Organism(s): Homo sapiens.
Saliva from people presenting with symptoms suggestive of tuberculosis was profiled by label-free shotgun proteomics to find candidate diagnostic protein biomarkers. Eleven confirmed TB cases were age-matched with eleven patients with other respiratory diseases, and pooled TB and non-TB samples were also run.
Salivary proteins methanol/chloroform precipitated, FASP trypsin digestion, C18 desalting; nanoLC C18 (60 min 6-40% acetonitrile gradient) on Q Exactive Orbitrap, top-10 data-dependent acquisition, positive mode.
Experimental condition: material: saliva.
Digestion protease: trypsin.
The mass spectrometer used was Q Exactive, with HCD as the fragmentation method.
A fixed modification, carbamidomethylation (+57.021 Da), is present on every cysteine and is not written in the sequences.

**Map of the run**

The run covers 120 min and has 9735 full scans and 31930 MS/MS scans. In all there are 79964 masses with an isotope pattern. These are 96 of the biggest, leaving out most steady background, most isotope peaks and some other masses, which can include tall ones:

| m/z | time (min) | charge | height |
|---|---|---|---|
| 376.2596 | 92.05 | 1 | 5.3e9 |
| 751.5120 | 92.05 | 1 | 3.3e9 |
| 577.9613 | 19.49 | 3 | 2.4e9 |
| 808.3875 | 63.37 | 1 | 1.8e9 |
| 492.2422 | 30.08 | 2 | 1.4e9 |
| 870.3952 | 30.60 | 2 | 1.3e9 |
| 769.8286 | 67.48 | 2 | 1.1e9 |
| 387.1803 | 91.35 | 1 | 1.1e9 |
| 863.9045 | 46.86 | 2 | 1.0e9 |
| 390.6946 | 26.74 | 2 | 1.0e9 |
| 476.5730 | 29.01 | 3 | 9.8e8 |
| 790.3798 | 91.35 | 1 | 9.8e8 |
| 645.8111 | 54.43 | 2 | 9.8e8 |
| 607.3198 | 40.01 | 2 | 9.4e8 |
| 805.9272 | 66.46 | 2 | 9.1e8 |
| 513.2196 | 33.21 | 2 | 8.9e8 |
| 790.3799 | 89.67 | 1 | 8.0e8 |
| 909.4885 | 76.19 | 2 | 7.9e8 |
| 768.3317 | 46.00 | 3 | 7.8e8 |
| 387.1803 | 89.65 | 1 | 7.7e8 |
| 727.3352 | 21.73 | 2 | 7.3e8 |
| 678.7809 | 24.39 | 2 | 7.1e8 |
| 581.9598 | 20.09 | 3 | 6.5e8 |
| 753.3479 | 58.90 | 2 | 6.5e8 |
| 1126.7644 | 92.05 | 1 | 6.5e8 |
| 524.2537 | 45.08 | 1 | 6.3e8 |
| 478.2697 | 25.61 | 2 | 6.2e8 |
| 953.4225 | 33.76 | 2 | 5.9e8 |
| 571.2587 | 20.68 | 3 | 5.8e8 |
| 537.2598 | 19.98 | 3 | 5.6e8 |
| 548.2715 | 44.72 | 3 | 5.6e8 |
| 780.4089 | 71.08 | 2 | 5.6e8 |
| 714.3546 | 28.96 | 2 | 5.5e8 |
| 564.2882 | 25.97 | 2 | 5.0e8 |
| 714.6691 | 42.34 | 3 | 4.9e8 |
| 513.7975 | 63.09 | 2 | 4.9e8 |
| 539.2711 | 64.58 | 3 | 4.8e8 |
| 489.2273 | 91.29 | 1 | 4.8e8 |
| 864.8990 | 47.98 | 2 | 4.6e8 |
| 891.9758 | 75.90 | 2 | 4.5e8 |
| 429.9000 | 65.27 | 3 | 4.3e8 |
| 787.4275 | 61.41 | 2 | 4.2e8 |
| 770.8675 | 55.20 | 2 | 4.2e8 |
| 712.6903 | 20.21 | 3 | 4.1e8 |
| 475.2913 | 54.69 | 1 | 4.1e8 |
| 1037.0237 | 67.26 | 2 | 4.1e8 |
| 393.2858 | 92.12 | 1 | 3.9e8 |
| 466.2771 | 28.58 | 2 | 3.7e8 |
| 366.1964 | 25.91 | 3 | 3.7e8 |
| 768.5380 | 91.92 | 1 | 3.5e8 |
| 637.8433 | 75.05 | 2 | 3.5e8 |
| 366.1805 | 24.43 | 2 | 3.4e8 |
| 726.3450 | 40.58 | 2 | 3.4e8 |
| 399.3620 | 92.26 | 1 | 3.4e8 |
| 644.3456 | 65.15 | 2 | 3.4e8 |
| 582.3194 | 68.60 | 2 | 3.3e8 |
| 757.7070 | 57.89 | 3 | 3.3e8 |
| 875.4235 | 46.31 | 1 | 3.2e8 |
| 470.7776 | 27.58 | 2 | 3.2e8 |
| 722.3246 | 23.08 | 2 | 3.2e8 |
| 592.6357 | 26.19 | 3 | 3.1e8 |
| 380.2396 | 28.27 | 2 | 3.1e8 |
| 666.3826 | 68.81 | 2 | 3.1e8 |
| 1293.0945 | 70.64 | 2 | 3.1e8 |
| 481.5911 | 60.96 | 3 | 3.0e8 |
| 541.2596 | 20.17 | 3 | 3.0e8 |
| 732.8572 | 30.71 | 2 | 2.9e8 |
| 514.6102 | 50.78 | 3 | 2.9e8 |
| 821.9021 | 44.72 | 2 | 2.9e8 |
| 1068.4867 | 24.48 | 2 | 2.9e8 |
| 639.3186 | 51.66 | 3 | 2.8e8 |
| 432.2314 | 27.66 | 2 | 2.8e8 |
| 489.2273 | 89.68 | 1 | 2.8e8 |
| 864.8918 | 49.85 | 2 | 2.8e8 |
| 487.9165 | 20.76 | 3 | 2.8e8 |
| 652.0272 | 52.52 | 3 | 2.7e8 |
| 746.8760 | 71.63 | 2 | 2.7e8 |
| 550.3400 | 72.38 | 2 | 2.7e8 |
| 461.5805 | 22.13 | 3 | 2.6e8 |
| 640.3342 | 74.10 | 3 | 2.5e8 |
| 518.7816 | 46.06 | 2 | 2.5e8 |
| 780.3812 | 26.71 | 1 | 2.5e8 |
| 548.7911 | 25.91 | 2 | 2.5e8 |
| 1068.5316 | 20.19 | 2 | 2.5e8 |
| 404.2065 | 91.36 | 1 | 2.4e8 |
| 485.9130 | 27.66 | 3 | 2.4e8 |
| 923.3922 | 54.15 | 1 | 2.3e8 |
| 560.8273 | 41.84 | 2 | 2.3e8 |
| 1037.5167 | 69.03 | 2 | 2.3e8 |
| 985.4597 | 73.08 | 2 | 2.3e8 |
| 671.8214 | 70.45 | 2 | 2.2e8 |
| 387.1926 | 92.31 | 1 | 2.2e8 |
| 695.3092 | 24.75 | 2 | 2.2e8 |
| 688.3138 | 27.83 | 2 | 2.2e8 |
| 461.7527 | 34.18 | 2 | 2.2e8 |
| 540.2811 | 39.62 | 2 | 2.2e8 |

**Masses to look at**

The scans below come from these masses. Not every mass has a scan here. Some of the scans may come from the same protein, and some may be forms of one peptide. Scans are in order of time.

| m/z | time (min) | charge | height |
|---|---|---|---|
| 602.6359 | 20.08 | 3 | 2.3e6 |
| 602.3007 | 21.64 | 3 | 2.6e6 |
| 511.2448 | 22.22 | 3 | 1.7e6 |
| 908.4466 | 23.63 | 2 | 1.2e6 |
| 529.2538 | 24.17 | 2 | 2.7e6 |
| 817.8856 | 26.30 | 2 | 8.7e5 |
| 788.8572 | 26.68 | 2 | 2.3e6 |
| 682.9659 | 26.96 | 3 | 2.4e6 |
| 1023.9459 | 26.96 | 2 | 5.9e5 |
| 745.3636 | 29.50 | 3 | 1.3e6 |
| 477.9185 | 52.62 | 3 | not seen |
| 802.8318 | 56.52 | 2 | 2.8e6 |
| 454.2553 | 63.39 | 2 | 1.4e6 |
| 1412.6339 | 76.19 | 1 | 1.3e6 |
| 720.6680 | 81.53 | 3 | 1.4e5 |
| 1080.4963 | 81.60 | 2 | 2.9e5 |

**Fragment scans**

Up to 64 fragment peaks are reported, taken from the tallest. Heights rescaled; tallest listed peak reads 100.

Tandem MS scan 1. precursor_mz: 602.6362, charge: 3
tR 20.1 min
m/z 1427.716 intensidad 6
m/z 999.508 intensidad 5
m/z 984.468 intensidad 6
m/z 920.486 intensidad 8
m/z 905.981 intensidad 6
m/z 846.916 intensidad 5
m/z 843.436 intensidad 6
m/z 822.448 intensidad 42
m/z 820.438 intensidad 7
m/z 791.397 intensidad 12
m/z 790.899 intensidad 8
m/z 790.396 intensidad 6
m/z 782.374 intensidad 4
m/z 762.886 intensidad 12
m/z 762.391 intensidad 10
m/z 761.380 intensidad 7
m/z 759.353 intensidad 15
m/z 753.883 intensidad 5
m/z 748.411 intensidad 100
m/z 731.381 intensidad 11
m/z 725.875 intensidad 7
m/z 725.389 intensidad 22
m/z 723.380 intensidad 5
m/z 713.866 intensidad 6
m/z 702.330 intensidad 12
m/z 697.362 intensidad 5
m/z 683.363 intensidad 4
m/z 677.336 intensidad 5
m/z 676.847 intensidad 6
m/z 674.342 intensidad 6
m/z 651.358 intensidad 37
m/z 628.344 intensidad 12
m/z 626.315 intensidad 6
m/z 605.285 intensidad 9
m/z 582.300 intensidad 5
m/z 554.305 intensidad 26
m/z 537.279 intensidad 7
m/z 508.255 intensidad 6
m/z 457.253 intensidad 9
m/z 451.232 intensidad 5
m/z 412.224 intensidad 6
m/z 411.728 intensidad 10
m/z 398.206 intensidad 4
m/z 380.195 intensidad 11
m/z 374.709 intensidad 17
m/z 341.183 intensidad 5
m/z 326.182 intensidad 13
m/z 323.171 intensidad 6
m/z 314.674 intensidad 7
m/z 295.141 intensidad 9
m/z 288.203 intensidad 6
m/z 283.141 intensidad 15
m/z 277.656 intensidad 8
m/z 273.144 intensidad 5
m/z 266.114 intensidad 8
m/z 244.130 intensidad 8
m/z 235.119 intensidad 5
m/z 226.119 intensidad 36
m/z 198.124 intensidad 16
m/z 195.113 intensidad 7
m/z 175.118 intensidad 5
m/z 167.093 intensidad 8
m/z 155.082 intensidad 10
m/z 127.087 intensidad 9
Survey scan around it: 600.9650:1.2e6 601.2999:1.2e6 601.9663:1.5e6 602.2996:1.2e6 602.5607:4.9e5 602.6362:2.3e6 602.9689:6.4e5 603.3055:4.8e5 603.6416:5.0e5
Potential peptides:
1. EYPQPVGEGVPSLEFR via the M+2 peak - 45%
Protein: SH3 and multiple ankyrin repeat domains protein 2 (SHANK2, Q9UPX8), if the peptide is right
Matched peaks:
748.411,y(6)
651.358,y(5)
226.119,y(3)²⁺
374.709,y(6)²⁺
326.182,y(5)²⁺
731.381,y(6)-NH3
537.279,y(10)-NH3²⁺
175.118,y(1)
451.232,y(3)

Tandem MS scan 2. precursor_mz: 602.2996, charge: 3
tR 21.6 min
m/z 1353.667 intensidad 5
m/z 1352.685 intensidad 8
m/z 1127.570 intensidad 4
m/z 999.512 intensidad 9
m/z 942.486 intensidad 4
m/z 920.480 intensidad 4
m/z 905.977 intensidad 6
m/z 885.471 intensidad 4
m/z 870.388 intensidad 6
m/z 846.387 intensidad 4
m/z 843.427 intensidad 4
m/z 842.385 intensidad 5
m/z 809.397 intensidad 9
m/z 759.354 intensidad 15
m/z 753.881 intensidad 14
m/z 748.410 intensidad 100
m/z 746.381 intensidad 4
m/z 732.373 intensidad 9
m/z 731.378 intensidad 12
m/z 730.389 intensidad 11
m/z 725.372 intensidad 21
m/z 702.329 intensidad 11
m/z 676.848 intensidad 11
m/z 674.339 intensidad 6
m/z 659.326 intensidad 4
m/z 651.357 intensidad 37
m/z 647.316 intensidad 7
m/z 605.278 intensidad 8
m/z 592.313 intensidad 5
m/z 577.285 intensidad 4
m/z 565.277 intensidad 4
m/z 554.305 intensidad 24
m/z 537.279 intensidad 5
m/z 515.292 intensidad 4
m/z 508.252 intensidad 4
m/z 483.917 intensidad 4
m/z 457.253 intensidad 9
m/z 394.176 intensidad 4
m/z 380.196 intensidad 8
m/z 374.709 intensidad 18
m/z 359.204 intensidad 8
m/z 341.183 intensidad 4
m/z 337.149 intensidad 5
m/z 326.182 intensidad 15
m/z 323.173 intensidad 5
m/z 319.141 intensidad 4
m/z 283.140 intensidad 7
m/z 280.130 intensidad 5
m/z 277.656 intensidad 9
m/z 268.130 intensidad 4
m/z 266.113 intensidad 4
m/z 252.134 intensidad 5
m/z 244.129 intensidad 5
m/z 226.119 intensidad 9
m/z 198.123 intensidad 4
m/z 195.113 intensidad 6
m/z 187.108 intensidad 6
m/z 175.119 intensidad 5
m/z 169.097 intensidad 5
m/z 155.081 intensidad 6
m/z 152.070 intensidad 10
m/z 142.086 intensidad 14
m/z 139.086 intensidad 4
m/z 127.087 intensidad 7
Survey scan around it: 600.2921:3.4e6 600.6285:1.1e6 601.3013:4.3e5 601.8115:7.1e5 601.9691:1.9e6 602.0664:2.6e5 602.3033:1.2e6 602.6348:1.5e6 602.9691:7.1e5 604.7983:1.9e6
Potential peptides: no confident match

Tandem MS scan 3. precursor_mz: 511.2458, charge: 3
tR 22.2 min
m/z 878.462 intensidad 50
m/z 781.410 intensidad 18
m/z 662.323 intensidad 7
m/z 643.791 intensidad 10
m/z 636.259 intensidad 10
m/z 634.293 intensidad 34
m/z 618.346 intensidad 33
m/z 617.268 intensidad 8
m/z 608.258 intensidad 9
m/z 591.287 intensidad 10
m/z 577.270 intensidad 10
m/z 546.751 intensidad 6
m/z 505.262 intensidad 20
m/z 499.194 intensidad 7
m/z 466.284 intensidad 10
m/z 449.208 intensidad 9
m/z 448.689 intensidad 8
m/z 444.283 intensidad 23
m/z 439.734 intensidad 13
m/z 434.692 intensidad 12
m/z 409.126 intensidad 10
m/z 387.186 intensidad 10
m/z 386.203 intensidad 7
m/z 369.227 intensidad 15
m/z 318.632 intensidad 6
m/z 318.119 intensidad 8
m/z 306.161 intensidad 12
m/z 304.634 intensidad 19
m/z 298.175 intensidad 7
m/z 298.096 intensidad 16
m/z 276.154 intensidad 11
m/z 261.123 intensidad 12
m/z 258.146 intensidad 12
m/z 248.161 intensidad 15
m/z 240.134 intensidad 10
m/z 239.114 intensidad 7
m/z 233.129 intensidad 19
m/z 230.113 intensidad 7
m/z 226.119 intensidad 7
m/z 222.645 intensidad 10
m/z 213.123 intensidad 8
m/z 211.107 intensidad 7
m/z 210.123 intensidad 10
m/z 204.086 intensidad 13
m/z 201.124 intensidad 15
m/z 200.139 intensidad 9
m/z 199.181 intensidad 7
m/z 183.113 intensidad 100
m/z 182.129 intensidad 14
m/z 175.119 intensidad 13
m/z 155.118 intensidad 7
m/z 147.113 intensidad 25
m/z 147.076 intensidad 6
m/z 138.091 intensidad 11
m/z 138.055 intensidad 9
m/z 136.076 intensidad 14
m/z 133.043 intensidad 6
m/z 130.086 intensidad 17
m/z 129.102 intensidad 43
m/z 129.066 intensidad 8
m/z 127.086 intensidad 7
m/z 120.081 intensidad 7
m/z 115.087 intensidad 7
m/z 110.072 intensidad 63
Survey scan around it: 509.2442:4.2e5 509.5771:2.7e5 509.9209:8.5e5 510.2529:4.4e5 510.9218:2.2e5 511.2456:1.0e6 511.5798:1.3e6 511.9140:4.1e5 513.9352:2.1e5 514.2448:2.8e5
Potential peptides:
1. QVECHPYLTQEK - 99%
Protein: Aldo-keto reductase family 1 member B10 (AKR1B10, O60218) (or a close relative)
Matched peaks:
110.072,imm. H
878.462,y(7)
129.102,y(1)-H2O
618.346,y(5)
147.113,y(1)
505.262,y(4)
781.410,y(6)
130.086,y(1)-NH3
136.076,imm. Y
439.734,y(7)²⁺
258.146,y(2)-H2O
276.154,y(2)
387.186,y(3)-NH3
210.123,b(2)-H2O
643.791,y(10)-H2O²⁺
636.259,b(5)-H2O
200.139,a(2)
448.689,b(7)-H2O²⁺
386.203,y(3)-H2O
211.107,b(2)-NH3
499.194,b(4)-H2O
133.043,imm. C(cam)
318.632,b(5)-H2O²⁺

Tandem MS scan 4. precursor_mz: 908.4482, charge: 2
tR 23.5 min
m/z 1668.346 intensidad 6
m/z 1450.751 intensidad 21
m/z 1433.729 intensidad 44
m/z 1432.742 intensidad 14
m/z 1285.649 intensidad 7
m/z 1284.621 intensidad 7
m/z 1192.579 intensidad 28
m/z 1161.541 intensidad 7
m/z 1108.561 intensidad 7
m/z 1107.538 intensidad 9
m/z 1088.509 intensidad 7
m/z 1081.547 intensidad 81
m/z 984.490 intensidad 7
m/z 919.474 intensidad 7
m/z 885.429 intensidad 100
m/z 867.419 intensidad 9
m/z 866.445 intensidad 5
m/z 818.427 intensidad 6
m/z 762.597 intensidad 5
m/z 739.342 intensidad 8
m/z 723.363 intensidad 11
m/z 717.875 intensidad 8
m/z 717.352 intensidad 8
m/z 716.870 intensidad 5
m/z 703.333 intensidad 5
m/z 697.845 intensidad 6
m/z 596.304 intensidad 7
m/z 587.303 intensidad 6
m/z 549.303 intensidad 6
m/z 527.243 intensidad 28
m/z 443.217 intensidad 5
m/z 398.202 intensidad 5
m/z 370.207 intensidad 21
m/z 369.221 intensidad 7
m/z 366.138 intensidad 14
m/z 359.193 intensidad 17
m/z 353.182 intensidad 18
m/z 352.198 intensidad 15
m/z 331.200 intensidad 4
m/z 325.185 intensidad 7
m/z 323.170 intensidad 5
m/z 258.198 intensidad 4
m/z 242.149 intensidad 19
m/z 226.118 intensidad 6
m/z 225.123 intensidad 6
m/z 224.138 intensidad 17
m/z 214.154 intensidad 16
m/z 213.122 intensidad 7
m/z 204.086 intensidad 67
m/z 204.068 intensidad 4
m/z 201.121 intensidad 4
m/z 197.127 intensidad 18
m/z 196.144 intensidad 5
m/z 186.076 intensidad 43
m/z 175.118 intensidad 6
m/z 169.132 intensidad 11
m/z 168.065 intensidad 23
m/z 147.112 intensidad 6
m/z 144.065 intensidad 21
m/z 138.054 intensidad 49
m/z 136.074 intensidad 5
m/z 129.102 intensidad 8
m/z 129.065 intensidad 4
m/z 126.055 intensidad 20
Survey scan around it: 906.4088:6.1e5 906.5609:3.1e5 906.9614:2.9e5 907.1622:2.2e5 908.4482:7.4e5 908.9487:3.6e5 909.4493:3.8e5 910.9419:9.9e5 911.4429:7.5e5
Potential peptides:
1. QLQPVPAT(O-HexNAc1Hex1)QEPDK - 90%
Protein: Delta and Notch-like epidermal growth factor-related receptor (DNER, Q8NFT8)
Matched peaks:
885.429,y(8)
1081.547,y(10)
204.086,oxonium HexNAc
138.054,oxonium HexNAc fragment
186.076,oxonium HexNAc-H2O
527.243,internal-PATQE
1192.579,y(11)-NH3
168.065,oxonium HexNAc-2H2O
1450.751,Y0
370.207,b(3)
144.065,oxonium HexNAc fragment
242.149,b(2)
353.182,b(3)-NH3
197.127,internal-PV
224.138,b(2)-H2O
359.193,y(3)
214.154,a(2)
352.198,b(3)-H2O
366.138,oxonium HexHexNAc
169.132,internal-PV-CO
867.419,y(8)-H2O
129.102,y(1)-H2O
984.490,y(9)
325.185,internal-QPV
596.304,y(11)-H2O²⁺
226.118,internal-QP
818.427,b(8)-NH3
225.123,b(2)-NH3
549.303,b(5)-NH3
147.112,y(1)
443.217,y(8)²⁺
398.202,internal-PATQ

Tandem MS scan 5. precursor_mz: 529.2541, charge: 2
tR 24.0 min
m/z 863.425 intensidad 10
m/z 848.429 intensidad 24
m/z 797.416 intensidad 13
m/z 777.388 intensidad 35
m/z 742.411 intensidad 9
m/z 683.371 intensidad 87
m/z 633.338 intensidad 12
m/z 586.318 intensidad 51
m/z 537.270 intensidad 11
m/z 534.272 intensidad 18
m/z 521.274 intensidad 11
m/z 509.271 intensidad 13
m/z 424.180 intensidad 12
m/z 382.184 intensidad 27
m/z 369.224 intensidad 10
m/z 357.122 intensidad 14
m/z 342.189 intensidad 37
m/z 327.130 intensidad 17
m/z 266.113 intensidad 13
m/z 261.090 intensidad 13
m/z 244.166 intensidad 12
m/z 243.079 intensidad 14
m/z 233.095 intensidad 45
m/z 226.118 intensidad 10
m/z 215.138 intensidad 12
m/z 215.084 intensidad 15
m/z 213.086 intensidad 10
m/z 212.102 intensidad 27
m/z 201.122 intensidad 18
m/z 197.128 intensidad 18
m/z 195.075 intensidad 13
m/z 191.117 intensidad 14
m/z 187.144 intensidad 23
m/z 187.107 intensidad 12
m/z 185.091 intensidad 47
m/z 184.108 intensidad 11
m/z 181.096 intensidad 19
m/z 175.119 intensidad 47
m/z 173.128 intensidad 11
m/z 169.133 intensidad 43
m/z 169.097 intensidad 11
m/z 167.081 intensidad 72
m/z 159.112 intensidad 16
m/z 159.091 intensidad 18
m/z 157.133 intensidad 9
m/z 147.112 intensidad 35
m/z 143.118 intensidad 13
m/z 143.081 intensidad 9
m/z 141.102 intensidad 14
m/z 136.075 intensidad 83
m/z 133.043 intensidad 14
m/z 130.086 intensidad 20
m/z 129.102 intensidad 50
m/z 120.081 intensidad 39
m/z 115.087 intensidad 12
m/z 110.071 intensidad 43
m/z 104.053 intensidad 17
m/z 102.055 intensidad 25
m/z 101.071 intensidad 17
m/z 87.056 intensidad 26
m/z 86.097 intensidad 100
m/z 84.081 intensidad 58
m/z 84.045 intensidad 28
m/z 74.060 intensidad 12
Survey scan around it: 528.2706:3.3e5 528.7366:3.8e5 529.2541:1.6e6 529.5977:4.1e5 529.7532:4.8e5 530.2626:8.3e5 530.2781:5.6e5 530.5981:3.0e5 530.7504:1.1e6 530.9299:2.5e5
Potential peptides:
1. EMNPPDNIK - 99%
Protein: Interleukin-18 (IL18, Q14116)
Matched peaks:
86.097,imm. L/I
683.371,y(6)
84.081,imm. K-NH3
586.318,y(5)
129.102,y(1)-H2O
233.095,a(2)
342.189,y(6)²⁺
147.112,y(1)
84.045,imm. E-H2O
87.056,imm. N
102.055,a(1)
130.086,y(1)-NH3
104.053,imm. M
327.130,internal-PDN
357.122,b(3)-H2O
243.079,b(2)-H2O
261.090,b(2)
797.416,y(7)
424.180,internal-NPPD

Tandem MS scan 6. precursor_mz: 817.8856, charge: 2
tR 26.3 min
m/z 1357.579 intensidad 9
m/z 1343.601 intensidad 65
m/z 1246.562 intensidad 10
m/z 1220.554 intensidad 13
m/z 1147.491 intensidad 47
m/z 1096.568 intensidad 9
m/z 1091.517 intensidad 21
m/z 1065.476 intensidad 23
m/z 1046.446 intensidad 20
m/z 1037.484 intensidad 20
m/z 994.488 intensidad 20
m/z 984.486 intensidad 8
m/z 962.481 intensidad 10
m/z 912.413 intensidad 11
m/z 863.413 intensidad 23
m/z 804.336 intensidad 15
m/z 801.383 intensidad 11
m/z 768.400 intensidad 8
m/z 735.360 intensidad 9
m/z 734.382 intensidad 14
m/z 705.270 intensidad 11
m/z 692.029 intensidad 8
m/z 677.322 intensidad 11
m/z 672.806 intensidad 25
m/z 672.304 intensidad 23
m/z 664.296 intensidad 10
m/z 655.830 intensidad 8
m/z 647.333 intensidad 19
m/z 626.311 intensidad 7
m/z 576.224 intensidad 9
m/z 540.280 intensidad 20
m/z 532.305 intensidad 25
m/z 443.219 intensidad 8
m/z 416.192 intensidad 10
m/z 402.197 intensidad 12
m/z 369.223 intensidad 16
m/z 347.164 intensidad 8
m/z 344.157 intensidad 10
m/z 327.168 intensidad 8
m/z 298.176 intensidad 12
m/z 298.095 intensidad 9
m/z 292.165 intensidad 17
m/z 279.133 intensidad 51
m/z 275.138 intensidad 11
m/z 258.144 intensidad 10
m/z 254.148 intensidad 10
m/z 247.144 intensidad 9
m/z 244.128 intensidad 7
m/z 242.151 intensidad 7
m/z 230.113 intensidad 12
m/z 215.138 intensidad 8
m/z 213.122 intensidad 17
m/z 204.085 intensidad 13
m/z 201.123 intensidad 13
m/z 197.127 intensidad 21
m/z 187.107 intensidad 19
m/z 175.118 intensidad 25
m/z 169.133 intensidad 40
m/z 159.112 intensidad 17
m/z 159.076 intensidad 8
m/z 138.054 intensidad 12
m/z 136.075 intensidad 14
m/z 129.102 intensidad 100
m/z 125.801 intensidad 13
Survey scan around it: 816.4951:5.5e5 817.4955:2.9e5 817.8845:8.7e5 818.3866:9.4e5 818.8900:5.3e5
Potential peptides:
1. YKPVTNQVECHPY - 99%
Protein: Aldo-keto reductase family 1 member B10 (AKR1B10, O60218) (or a close relative)
Matched peaks:
1343.601,y(11)
279.133,y(2)
1147.491,y(9)
672.806,y(11)²⁺ isotope
672.304,y(11)²⁺
1046.446,y(8)
540.280,internal-PVTNQ
292.165,b(2)
804.336,y(6)
136.075,imm. Y
298.176,internal-PVT
275.138,b(2)-NH3
705.270,y(5)
1246.562,y(10)
416.192,y(3)
344.157,internal-TNQ
576.224,y(4)

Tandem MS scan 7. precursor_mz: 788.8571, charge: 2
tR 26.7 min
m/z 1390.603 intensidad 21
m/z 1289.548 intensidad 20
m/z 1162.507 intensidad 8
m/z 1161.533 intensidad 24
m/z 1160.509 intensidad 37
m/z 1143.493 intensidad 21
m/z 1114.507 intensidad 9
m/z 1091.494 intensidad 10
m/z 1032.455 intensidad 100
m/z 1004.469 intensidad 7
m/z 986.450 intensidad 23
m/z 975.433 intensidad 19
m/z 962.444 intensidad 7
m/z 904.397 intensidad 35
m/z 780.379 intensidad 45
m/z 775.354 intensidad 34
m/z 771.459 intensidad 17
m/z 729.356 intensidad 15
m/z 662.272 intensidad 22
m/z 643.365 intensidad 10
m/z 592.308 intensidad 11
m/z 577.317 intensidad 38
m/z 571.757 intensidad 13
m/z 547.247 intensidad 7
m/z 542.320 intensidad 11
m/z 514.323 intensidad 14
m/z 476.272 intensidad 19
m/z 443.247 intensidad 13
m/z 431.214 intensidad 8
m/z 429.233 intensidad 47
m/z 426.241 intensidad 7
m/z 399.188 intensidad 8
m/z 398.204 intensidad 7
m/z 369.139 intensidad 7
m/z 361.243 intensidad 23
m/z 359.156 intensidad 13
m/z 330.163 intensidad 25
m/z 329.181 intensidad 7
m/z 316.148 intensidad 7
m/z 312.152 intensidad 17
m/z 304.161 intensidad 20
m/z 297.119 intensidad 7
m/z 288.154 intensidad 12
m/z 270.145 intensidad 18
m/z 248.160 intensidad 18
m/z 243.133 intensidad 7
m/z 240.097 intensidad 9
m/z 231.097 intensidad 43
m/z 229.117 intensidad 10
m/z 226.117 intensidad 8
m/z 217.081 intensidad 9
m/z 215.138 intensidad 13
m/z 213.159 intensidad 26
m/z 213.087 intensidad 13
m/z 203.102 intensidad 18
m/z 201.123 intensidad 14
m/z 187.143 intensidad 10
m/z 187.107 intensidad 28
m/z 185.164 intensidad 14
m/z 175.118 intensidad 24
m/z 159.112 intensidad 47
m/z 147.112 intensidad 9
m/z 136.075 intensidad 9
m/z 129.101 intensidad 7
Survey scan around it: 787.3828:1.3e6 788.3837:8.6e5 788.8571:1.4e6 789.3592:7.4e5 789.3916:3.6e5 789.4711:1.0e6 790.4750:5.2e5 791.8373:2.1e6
Potential peptides:
1. SVTEQGAELS(fo)NEER - 90%
Protein: 14-3-3 protein zeta/delta (YWHAZ, P63104)
Matched peaks:
1032.455,y(9)
159.112,a(2)
231.097,internal-TE
1160.509,y(10)
904.397,y(7)
775.354,y(6)
187.107,b(2)
330.163,internal-VTE
175.118,y(1)
662.272,y(5)
1390.603,y(12)
1143.493,y(10)-NH3
304.161,y(2)
1289.548,y(11)
975.433,y(8)
203.102,internal-TE-CO
270.145,b(3)-H2O
312.152,internal-VTE-H2O
201.123,internal-VT
359.156,internal-TEQ
213.087,internal-TE-H2O
215.138,internal-EL-CO
571.757,y(10)-H2O²⁺
288.154,b(3)
229.117,internal-LS(fo)
399.188,b(4)-H2O
243.133,internal-EL
547.247,y(4)

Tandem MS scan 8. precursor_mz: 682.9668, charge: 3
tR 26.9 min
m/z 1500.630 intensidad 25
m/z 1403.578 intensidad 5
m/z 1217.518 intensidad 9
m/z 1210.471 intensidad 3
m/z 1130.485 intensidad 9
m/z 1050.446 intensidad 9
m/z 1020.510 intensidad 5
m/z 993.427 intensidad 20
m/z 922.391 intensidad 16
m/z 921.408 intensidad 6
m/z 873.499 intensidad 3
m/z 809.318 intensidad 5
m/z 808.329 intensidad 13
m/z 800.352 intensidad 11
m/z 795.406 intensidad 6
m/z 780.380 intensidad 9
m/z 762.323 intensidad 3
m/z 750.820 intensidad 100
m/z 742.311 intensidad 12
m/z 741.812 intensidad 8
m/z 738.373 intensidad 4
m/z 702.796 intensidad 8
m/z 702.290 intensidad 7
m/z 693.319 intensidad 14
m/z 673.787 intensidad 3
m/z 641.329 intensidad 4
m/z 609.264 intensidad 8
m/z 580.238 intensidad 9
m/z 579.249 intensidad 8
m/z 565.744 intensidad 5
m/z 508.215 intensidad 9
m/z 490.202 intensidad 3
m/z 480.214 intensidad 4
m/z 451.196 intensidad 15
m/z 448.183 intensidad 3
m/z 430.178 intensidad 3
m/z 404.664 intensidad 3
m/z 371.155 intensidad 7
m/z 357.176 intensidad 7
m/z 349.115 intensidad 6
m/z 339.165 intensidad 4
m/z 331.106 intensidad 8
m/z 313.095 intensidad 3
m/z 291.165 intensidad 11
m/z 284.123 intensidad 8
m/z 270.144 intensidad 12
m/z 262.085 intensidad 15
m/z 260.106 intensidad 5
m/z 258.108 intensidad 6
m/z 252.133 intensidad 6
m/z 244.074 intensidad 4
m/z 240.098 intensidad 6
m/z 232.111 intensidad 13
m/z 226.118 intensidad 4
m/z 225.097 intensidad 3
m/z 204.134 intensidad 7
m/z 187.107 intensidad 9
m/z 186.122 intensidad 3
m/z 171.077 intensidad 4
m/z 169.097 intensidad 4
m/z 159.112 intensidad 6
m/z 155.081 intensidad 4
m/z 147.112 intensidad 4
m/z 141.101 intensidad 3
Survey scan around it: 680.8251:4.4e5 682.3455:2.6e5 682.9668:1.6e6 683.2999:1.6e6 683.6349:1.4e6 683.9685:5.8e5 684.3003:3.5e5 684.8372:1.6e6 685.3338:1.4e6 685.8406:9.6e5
Potential peptides:
1. VSTCVPGESHANDLECSGK - 99%
Protein: Delta and Notch-like epidermal growth factor-related receptor (DNER, Q8NFT8)
Matched peaks:
750.820,y(14)²⁺
1500.630,y(14)
993.427,y(9)
922.391,y(8)
262.085,internal-TC
451.196,y(4)
693.319,y(6)
232.111,internal-CV-CO
742.311,y(14)-NH3²⁺
270.144,b(3)-H2O
800.352,y(15)²⁺
291.165,y(3)
580.238,y(5)
1130.485,y(10)
508.215,internal-PGESH
1217.518,y(11)
187.107,b(2)
331.106,internal-STC-H2O
741.812,y(14)-H2O²⁺
702.796,y(13)²⁺ isotope
284.123,internal-PGE
609.264,y(11)²⁺
579.249,internal-PGESHA
702.290,y(13)²⁺
371.155,internal-PGES
204.134,y(2)
159.112,a(2)
349.115,internal-STC
1403.578,y(13)
565.744,y(10)²⁺
260.106,internal-CV
169.097,b(2)-H2O
155.081,internal-PG
147.112,y(1)
244.074,internal-TC-H2O
225.097,internal-SH
186.122,y(2)-H2O
673.787,y(12)²⁺
448.183,b(4)
430.178,b(4)-H2O

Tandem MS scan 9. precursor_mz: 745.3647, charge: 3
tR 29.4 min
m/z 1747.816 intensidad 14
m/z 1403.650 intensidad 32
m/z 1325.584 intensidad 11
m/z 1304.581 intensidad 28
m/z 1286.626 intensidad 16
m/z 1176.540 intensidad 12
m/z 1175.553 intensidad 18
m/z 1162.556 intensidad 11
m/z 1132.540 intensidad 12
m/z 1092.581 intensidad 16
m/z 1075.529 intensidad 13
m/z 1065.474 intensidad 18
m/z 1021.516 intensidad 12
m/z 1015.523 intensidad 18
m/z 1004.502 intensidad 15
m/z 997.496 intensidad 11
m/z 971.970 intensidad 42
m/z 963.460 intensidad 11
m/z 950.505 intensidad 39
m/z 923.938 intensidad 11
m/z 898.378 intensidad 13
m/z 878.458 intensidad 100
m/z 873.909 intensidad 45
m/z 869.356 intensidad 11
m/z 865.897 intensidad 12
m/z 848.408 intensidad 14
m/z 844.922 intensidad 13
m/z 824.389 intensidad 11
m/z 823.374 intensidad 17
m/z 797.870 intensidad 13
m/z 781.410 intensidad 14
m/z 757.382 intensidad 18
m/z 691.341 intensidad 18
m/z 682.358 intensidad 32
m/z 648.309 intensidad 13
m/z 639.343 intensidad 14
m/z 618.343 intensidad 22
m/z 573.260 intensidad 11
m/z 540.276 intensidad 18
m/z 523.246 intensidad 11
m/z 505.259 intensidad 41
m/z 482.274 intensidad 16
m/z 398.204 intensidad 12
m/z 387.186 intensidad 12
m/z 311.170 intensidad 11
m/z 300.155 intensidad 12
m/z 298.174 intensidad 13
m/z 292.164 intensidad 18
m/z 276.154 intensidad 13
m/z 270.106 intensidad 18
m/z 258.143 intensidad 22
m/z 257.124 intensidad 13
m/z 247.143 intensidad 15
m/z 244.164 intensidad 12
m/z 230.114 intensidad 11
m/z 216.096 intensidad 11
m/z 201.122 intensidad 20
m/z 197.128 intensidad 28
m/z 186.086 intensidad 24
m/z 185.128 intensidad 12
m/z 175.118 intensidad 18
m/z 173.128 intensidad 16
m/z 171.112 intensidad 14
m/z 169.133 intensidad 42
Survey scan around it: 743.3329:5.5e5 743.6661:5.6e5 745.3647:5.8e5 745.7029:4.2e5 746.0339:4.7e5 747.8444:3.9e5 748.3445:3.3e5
Compared with scan 6, the neutral mass is about 599.32 Da heavier. The peaks in common include that scan's b(2). Moved by the same mass: scan 6's y(2) to 878.458 (y(7) here), y(3) to 1015.523 (y(8) here), y(4) to 1175.553 (y(9) here), y(5) to 1304.581 (y(10) here), y(6) to 1403.650 (y(11) here).
Potential peptides:
1. YKPVTNQVECHPYLTQEK - 99%
Protein: Aldo-keto reductase family 1 member B10 (AKR1B10, O60218) (or a close relative)
Matched peaks:
878.458,y(7)
873.909,y(14)²⁺
971.970,y(16)²⁺
505.259,y(4)
1403.650,y(11)
1304.581,y(10)
618.343,y(5)
258.143,y(2)-H2O
292.164,b(2)
540.276,internal-PVTNQ
1015.523,y(8)
1175.553,y(9)
823.374,y(13)²⁺
781.410,y(6)
639.343,internal-PVTNQV
648.309,y(16)³⁺
298.174,internal-PVT
276.154,y(2)
387.186,y(3)-NH3
963.460,y(16)-NH3²⁺
997.496,y(8)-H2O

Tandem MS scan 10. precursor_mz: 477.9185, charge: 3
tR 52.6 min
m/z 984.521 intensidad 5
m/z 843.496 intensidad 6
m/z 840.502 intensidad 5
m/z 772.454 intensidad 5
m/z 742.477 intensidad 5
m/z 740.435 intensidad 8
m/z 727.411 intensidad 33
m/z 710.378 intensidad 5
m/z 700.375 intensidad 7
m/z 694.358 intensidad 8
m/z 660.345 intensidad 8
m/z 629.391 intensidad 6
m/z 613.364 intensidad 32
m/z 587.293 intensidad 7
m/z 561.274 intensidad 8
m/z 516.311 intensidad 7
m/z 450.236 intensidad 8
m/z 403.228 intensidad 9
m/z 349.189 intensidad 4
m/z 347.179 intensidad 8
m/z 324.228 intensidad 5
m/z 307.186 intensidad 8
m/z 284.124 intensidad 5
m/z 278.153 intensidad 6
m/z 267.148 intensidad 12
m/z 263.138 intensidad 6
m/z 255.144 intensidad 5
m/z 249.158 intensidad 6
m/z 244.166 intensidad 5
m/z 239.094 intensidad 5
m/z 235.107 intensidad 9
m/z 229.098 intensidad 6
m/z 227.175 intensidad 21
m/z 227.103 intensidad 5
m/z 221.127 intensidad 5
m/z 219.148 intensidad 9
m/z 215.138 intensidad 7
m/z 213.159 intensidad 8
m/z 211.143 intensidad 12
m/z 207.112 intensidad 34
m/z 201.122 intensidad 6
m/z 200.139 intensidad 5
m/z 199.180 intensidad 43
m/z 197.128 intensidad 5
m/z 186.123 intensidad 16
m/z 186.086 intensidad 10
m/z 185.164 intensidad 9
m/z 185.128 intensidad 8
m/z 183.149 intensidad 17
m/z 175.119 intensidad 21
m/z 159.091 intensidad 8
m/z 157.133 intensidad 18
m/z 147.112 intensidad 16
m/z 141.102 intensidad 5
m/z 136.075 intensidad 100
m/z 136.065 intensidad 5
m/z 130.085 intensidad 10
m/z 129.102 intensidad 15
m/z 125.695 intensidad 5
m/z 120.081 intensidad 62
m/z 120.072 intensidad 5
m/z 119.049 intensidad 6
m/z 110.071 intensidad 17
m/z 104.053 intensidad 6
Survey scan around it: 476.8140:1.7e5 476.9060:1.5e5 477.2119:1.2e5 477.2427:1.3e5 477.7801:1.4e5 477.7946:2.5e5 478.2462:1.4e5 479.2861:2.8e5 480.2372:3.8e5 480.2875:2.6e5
Potential peptides:
1. YANVGNLLHTAMK - 99%
Protein: Alpha-2-macroglobulin-like protein 1 (A2ML1, A8K2U0)
Matched peaks:
136.075,imm. Y
207.112,a(2)
110.071,imm. H
147.112,y(1)
129.102,y(1)-H2O
130.085,y(1)-NH3
235.107,b(2)
450.236,y(4)
587.293,y(5)
700.375,y(6)
278.153,y(2)
104.053,imm. M
984.521,y(9)
349.189,y(3)

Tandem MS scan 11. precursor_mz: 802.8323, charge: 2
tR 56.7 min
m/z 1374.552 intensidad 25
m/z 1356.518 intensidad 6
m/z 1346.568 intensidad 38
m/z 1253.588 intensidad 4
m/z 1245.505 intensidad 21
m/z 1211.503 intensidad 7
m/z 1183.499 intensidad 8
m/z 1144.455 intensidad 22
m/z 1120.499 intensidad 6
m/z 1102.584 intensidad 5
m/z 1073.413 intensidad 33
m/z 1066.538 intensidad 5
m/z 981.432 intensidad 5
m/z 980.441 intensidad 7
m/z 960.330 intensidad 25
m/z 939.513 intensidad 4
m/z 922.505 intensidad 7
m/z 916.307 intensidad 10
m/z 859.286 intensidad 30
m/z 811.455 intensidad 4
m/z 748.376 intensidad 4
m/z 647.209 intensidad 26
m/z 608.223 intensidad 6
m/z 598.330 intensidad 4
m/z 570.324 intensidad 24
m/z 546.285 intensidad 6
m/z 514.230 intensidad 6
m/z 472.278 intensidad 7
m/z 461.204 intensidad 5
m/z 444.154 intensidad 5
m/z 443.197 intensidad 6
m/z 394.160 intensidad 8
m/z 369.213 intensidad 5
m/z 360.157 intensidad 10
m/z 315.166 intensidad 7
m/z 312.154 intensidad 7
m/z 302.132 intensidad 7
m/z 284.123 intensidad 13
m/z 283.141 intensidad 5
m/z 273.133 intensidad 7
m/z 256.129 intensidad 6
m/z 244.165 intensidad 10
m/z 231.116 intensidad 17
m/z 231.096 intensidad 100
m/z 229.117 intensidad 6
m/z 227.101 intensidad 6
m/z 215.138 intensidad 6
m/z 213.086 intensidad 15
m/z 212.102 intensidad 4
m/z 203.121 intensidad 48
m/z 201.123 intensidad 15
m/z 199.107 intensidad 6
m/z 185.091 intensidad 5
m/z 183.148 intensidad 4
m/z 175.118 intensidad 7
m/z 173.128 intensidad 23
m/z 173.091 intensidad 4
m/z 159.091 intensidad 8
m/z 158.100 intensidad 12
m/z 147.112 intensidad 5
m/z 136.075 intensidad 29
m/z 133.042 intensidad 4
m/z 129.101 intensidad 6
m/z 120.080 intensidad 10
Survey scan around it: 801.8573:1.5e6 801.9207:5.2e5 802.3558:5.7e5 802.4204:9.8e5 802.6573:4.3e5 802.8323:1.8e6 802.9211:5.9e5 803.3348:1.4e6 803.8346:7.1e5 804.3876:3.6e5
Potential peptides:
1. MVETALTPDACYPD plus a sodium ion in place of a proton (+21.982 Da), site not determined - 90%
Protein: Immunoglobulin J chain (JCHAIN, P01591)
Matched peaks:
231.096,y(2)
203.121,a(2)
1346.568,a(12)
1073.413,y(9)
859.286,y(7)
136.075,imm. Y
960.330,y(8)
1374.552,b(12)
1144.455,y(10)
1245.505,y(11)
231.116,b(2)
213.086,y(2)-H2O
201.123,internal-VE-CO
284.123,internal-ETA-H2O
360.157,b(3)
1183.499,a(11)
394.160,y(3)
980.441,b(9)
1211.503,b(11)
302.132,internal-ETA
229.117,internal-VE
1356.518,y(12)-H2O
215.138,internal-LT
199.107,internal-TP
514.230,b(5)-H2O
443.197,b(4)-H2O
461.204,b(4)
133.042,imm. C(cam)
173.091,internal-TA

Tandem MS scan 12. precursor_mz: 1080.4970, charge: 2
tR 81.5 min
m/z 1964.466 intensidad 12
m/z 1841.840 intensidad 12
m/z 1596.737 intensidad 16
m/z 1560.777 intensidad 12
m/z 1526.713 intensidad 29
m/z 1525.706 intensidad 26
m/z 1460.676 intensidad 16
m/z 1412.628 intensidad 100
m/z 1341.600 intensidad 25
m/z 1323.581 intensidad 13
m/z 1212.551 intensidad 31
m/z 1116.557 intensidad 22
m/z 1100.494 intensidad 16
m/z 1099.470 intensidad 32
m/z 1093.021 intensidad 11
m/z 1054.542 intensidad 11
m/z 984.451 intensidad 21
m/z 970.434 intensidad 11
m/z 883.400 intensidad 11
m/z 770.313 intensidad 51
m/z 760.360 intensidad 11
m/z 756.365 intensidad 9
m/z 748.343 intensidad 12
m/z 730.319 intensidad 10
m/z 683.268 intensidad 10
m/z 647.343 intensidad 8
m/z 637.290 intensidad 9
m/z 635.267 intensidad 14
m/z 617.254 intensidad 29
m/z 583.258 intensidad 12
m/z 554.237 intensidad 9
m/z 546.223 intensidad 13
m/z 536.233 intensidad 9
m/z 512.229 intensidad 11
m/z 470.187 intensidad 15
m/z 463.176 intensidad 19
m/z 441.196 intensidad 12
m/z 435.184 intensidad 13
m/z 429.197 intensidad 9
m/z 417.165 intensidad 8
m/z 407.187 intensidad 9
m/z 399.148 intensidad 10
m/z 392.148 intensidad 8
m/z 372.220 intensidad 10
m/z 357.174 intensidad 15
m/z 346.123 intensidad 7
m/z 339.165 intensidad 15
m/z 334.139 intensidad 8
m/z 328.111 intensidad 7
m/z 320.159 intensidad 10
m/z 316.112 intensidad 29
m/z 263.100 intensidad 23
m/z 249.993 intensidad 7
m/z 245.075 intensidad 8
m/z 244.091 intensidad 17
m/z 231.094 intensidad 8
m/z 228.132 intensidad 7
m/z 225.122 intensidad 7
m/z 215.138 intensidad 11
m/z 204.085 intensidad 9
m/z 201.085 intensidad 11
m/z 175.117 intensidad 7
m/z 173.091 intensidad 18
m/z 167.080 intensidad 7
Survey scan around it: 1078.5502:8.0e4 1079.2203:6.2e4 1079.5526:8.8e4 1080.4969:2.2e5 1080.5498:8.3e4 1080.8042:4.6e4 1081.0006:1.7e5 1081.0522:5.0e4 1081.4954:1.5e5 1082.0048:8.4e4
Potential peptides:
1. TAFDEAIAELDTLSEES(fo)YK - 85%
Protein: 14-3-3 protein zeta/delta (YWHAZ, P63104)
Matched peaks:
1412.628,y(12)
770.313,y(6)
1099.470,y(9)
1212.551,y(10)
617.254,b(6)-H2O
1526.713,y(13) isotope
316.112,internal-DEA
1525.706,y(13)
1341.600,y(11)
263.100,internal-FD
984.451,y(8)
463.176,internal-AFDE
173.091,b(2)
1596.737,y(14)
635.267,b(6)
546.223,b(5)-H2O
1323.581,y(11)-H2O
435.184,b(4)
748.343,b(7)
215.138,internal-TL
201.085,internal-EA
883.400,y(7)
320.159,b(3)
429.197,internal-DEAI
407.187,y(3)-H2O
536.233,y(4)-H2O
554.237,y(4)
334.139,internal-AFD
245.075,internal-DE
417.165,b(4)-H2O
346.123,internal-SEE
328.111,internal-SEE-H2O

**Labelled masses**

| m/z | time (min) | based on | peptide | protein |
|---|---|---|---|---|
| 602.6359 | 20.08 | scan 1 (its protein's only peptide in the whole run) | EYPQPVGEGVPSLEFR via the M+2 peak (only a guess) | SHANK2, if the peptide is right (rests on one peptide) |
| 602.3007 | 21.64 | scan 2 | not assigned | - |
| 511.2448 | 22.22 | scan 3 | QVECHPYLTQEK | AKR1B10 (or a close relative) |
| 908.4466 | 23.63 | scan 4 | QLQPVPAT(O-HexNAc1Hex1)QEPDK | DNER |
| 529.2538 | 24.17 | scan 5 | EMNPPDNIK | IL18 |
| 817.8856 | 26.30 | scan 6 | YKPVTNQVECHPY | AKR1B10 (or a close relative) |
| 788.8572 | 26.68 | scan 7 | SVTEQGAELS(fo)NEER | YWHAZ |
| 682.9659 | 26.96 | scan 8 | VSTCVPGESHANDLECSGK | DNER |
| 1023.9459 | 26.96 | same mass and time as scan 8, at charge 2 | VSTCVPGESHANDLECSGK | DNER |
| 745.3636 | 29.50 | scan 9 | YKPVTNQVECHPYLTQEK | AKR1B10 (or a close relative) |
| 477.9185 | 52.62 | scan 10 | YANVGNLLHTAMK | A2ML1 |
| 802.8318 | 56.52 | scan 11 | MVETALTPDACYPD, carrying a sodium ion in place of a proton (+21.982 Da) at an undetermined site | JCHAIN |
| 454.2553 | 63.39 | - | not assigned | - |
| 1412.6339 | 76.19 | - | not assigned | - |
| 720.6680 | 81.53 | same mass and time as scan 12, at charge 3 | TAFDEAIAELDTLSEES(fo)YK | YWHAZ |
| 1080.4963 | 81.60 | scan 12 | TAFDEAIAELDTLSEES(fo)YK | YWHAZ |

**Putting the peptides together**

- Scans 3, 6 and 9: 3 peptides of Aldo-keto reductase family 1 member B10 (AKR1B10, O60218). These scans cover residues 178-195 of its 316 residues. Each could also come from a close relative.
- Scans 4 and 8: 2 peptides of Delta and Notch-like epidermal growth factor-related receptor (DNER, Q8NFT8). These scans cover residues 152-164 and 304-322 of its 737 residues.
- Scans 7 and 12: 2 peptides of 14-3-3 protein zeta/delta (YWHAZ, P63104). These scans cover residues 28-41 and 194-212 of its 245 residues.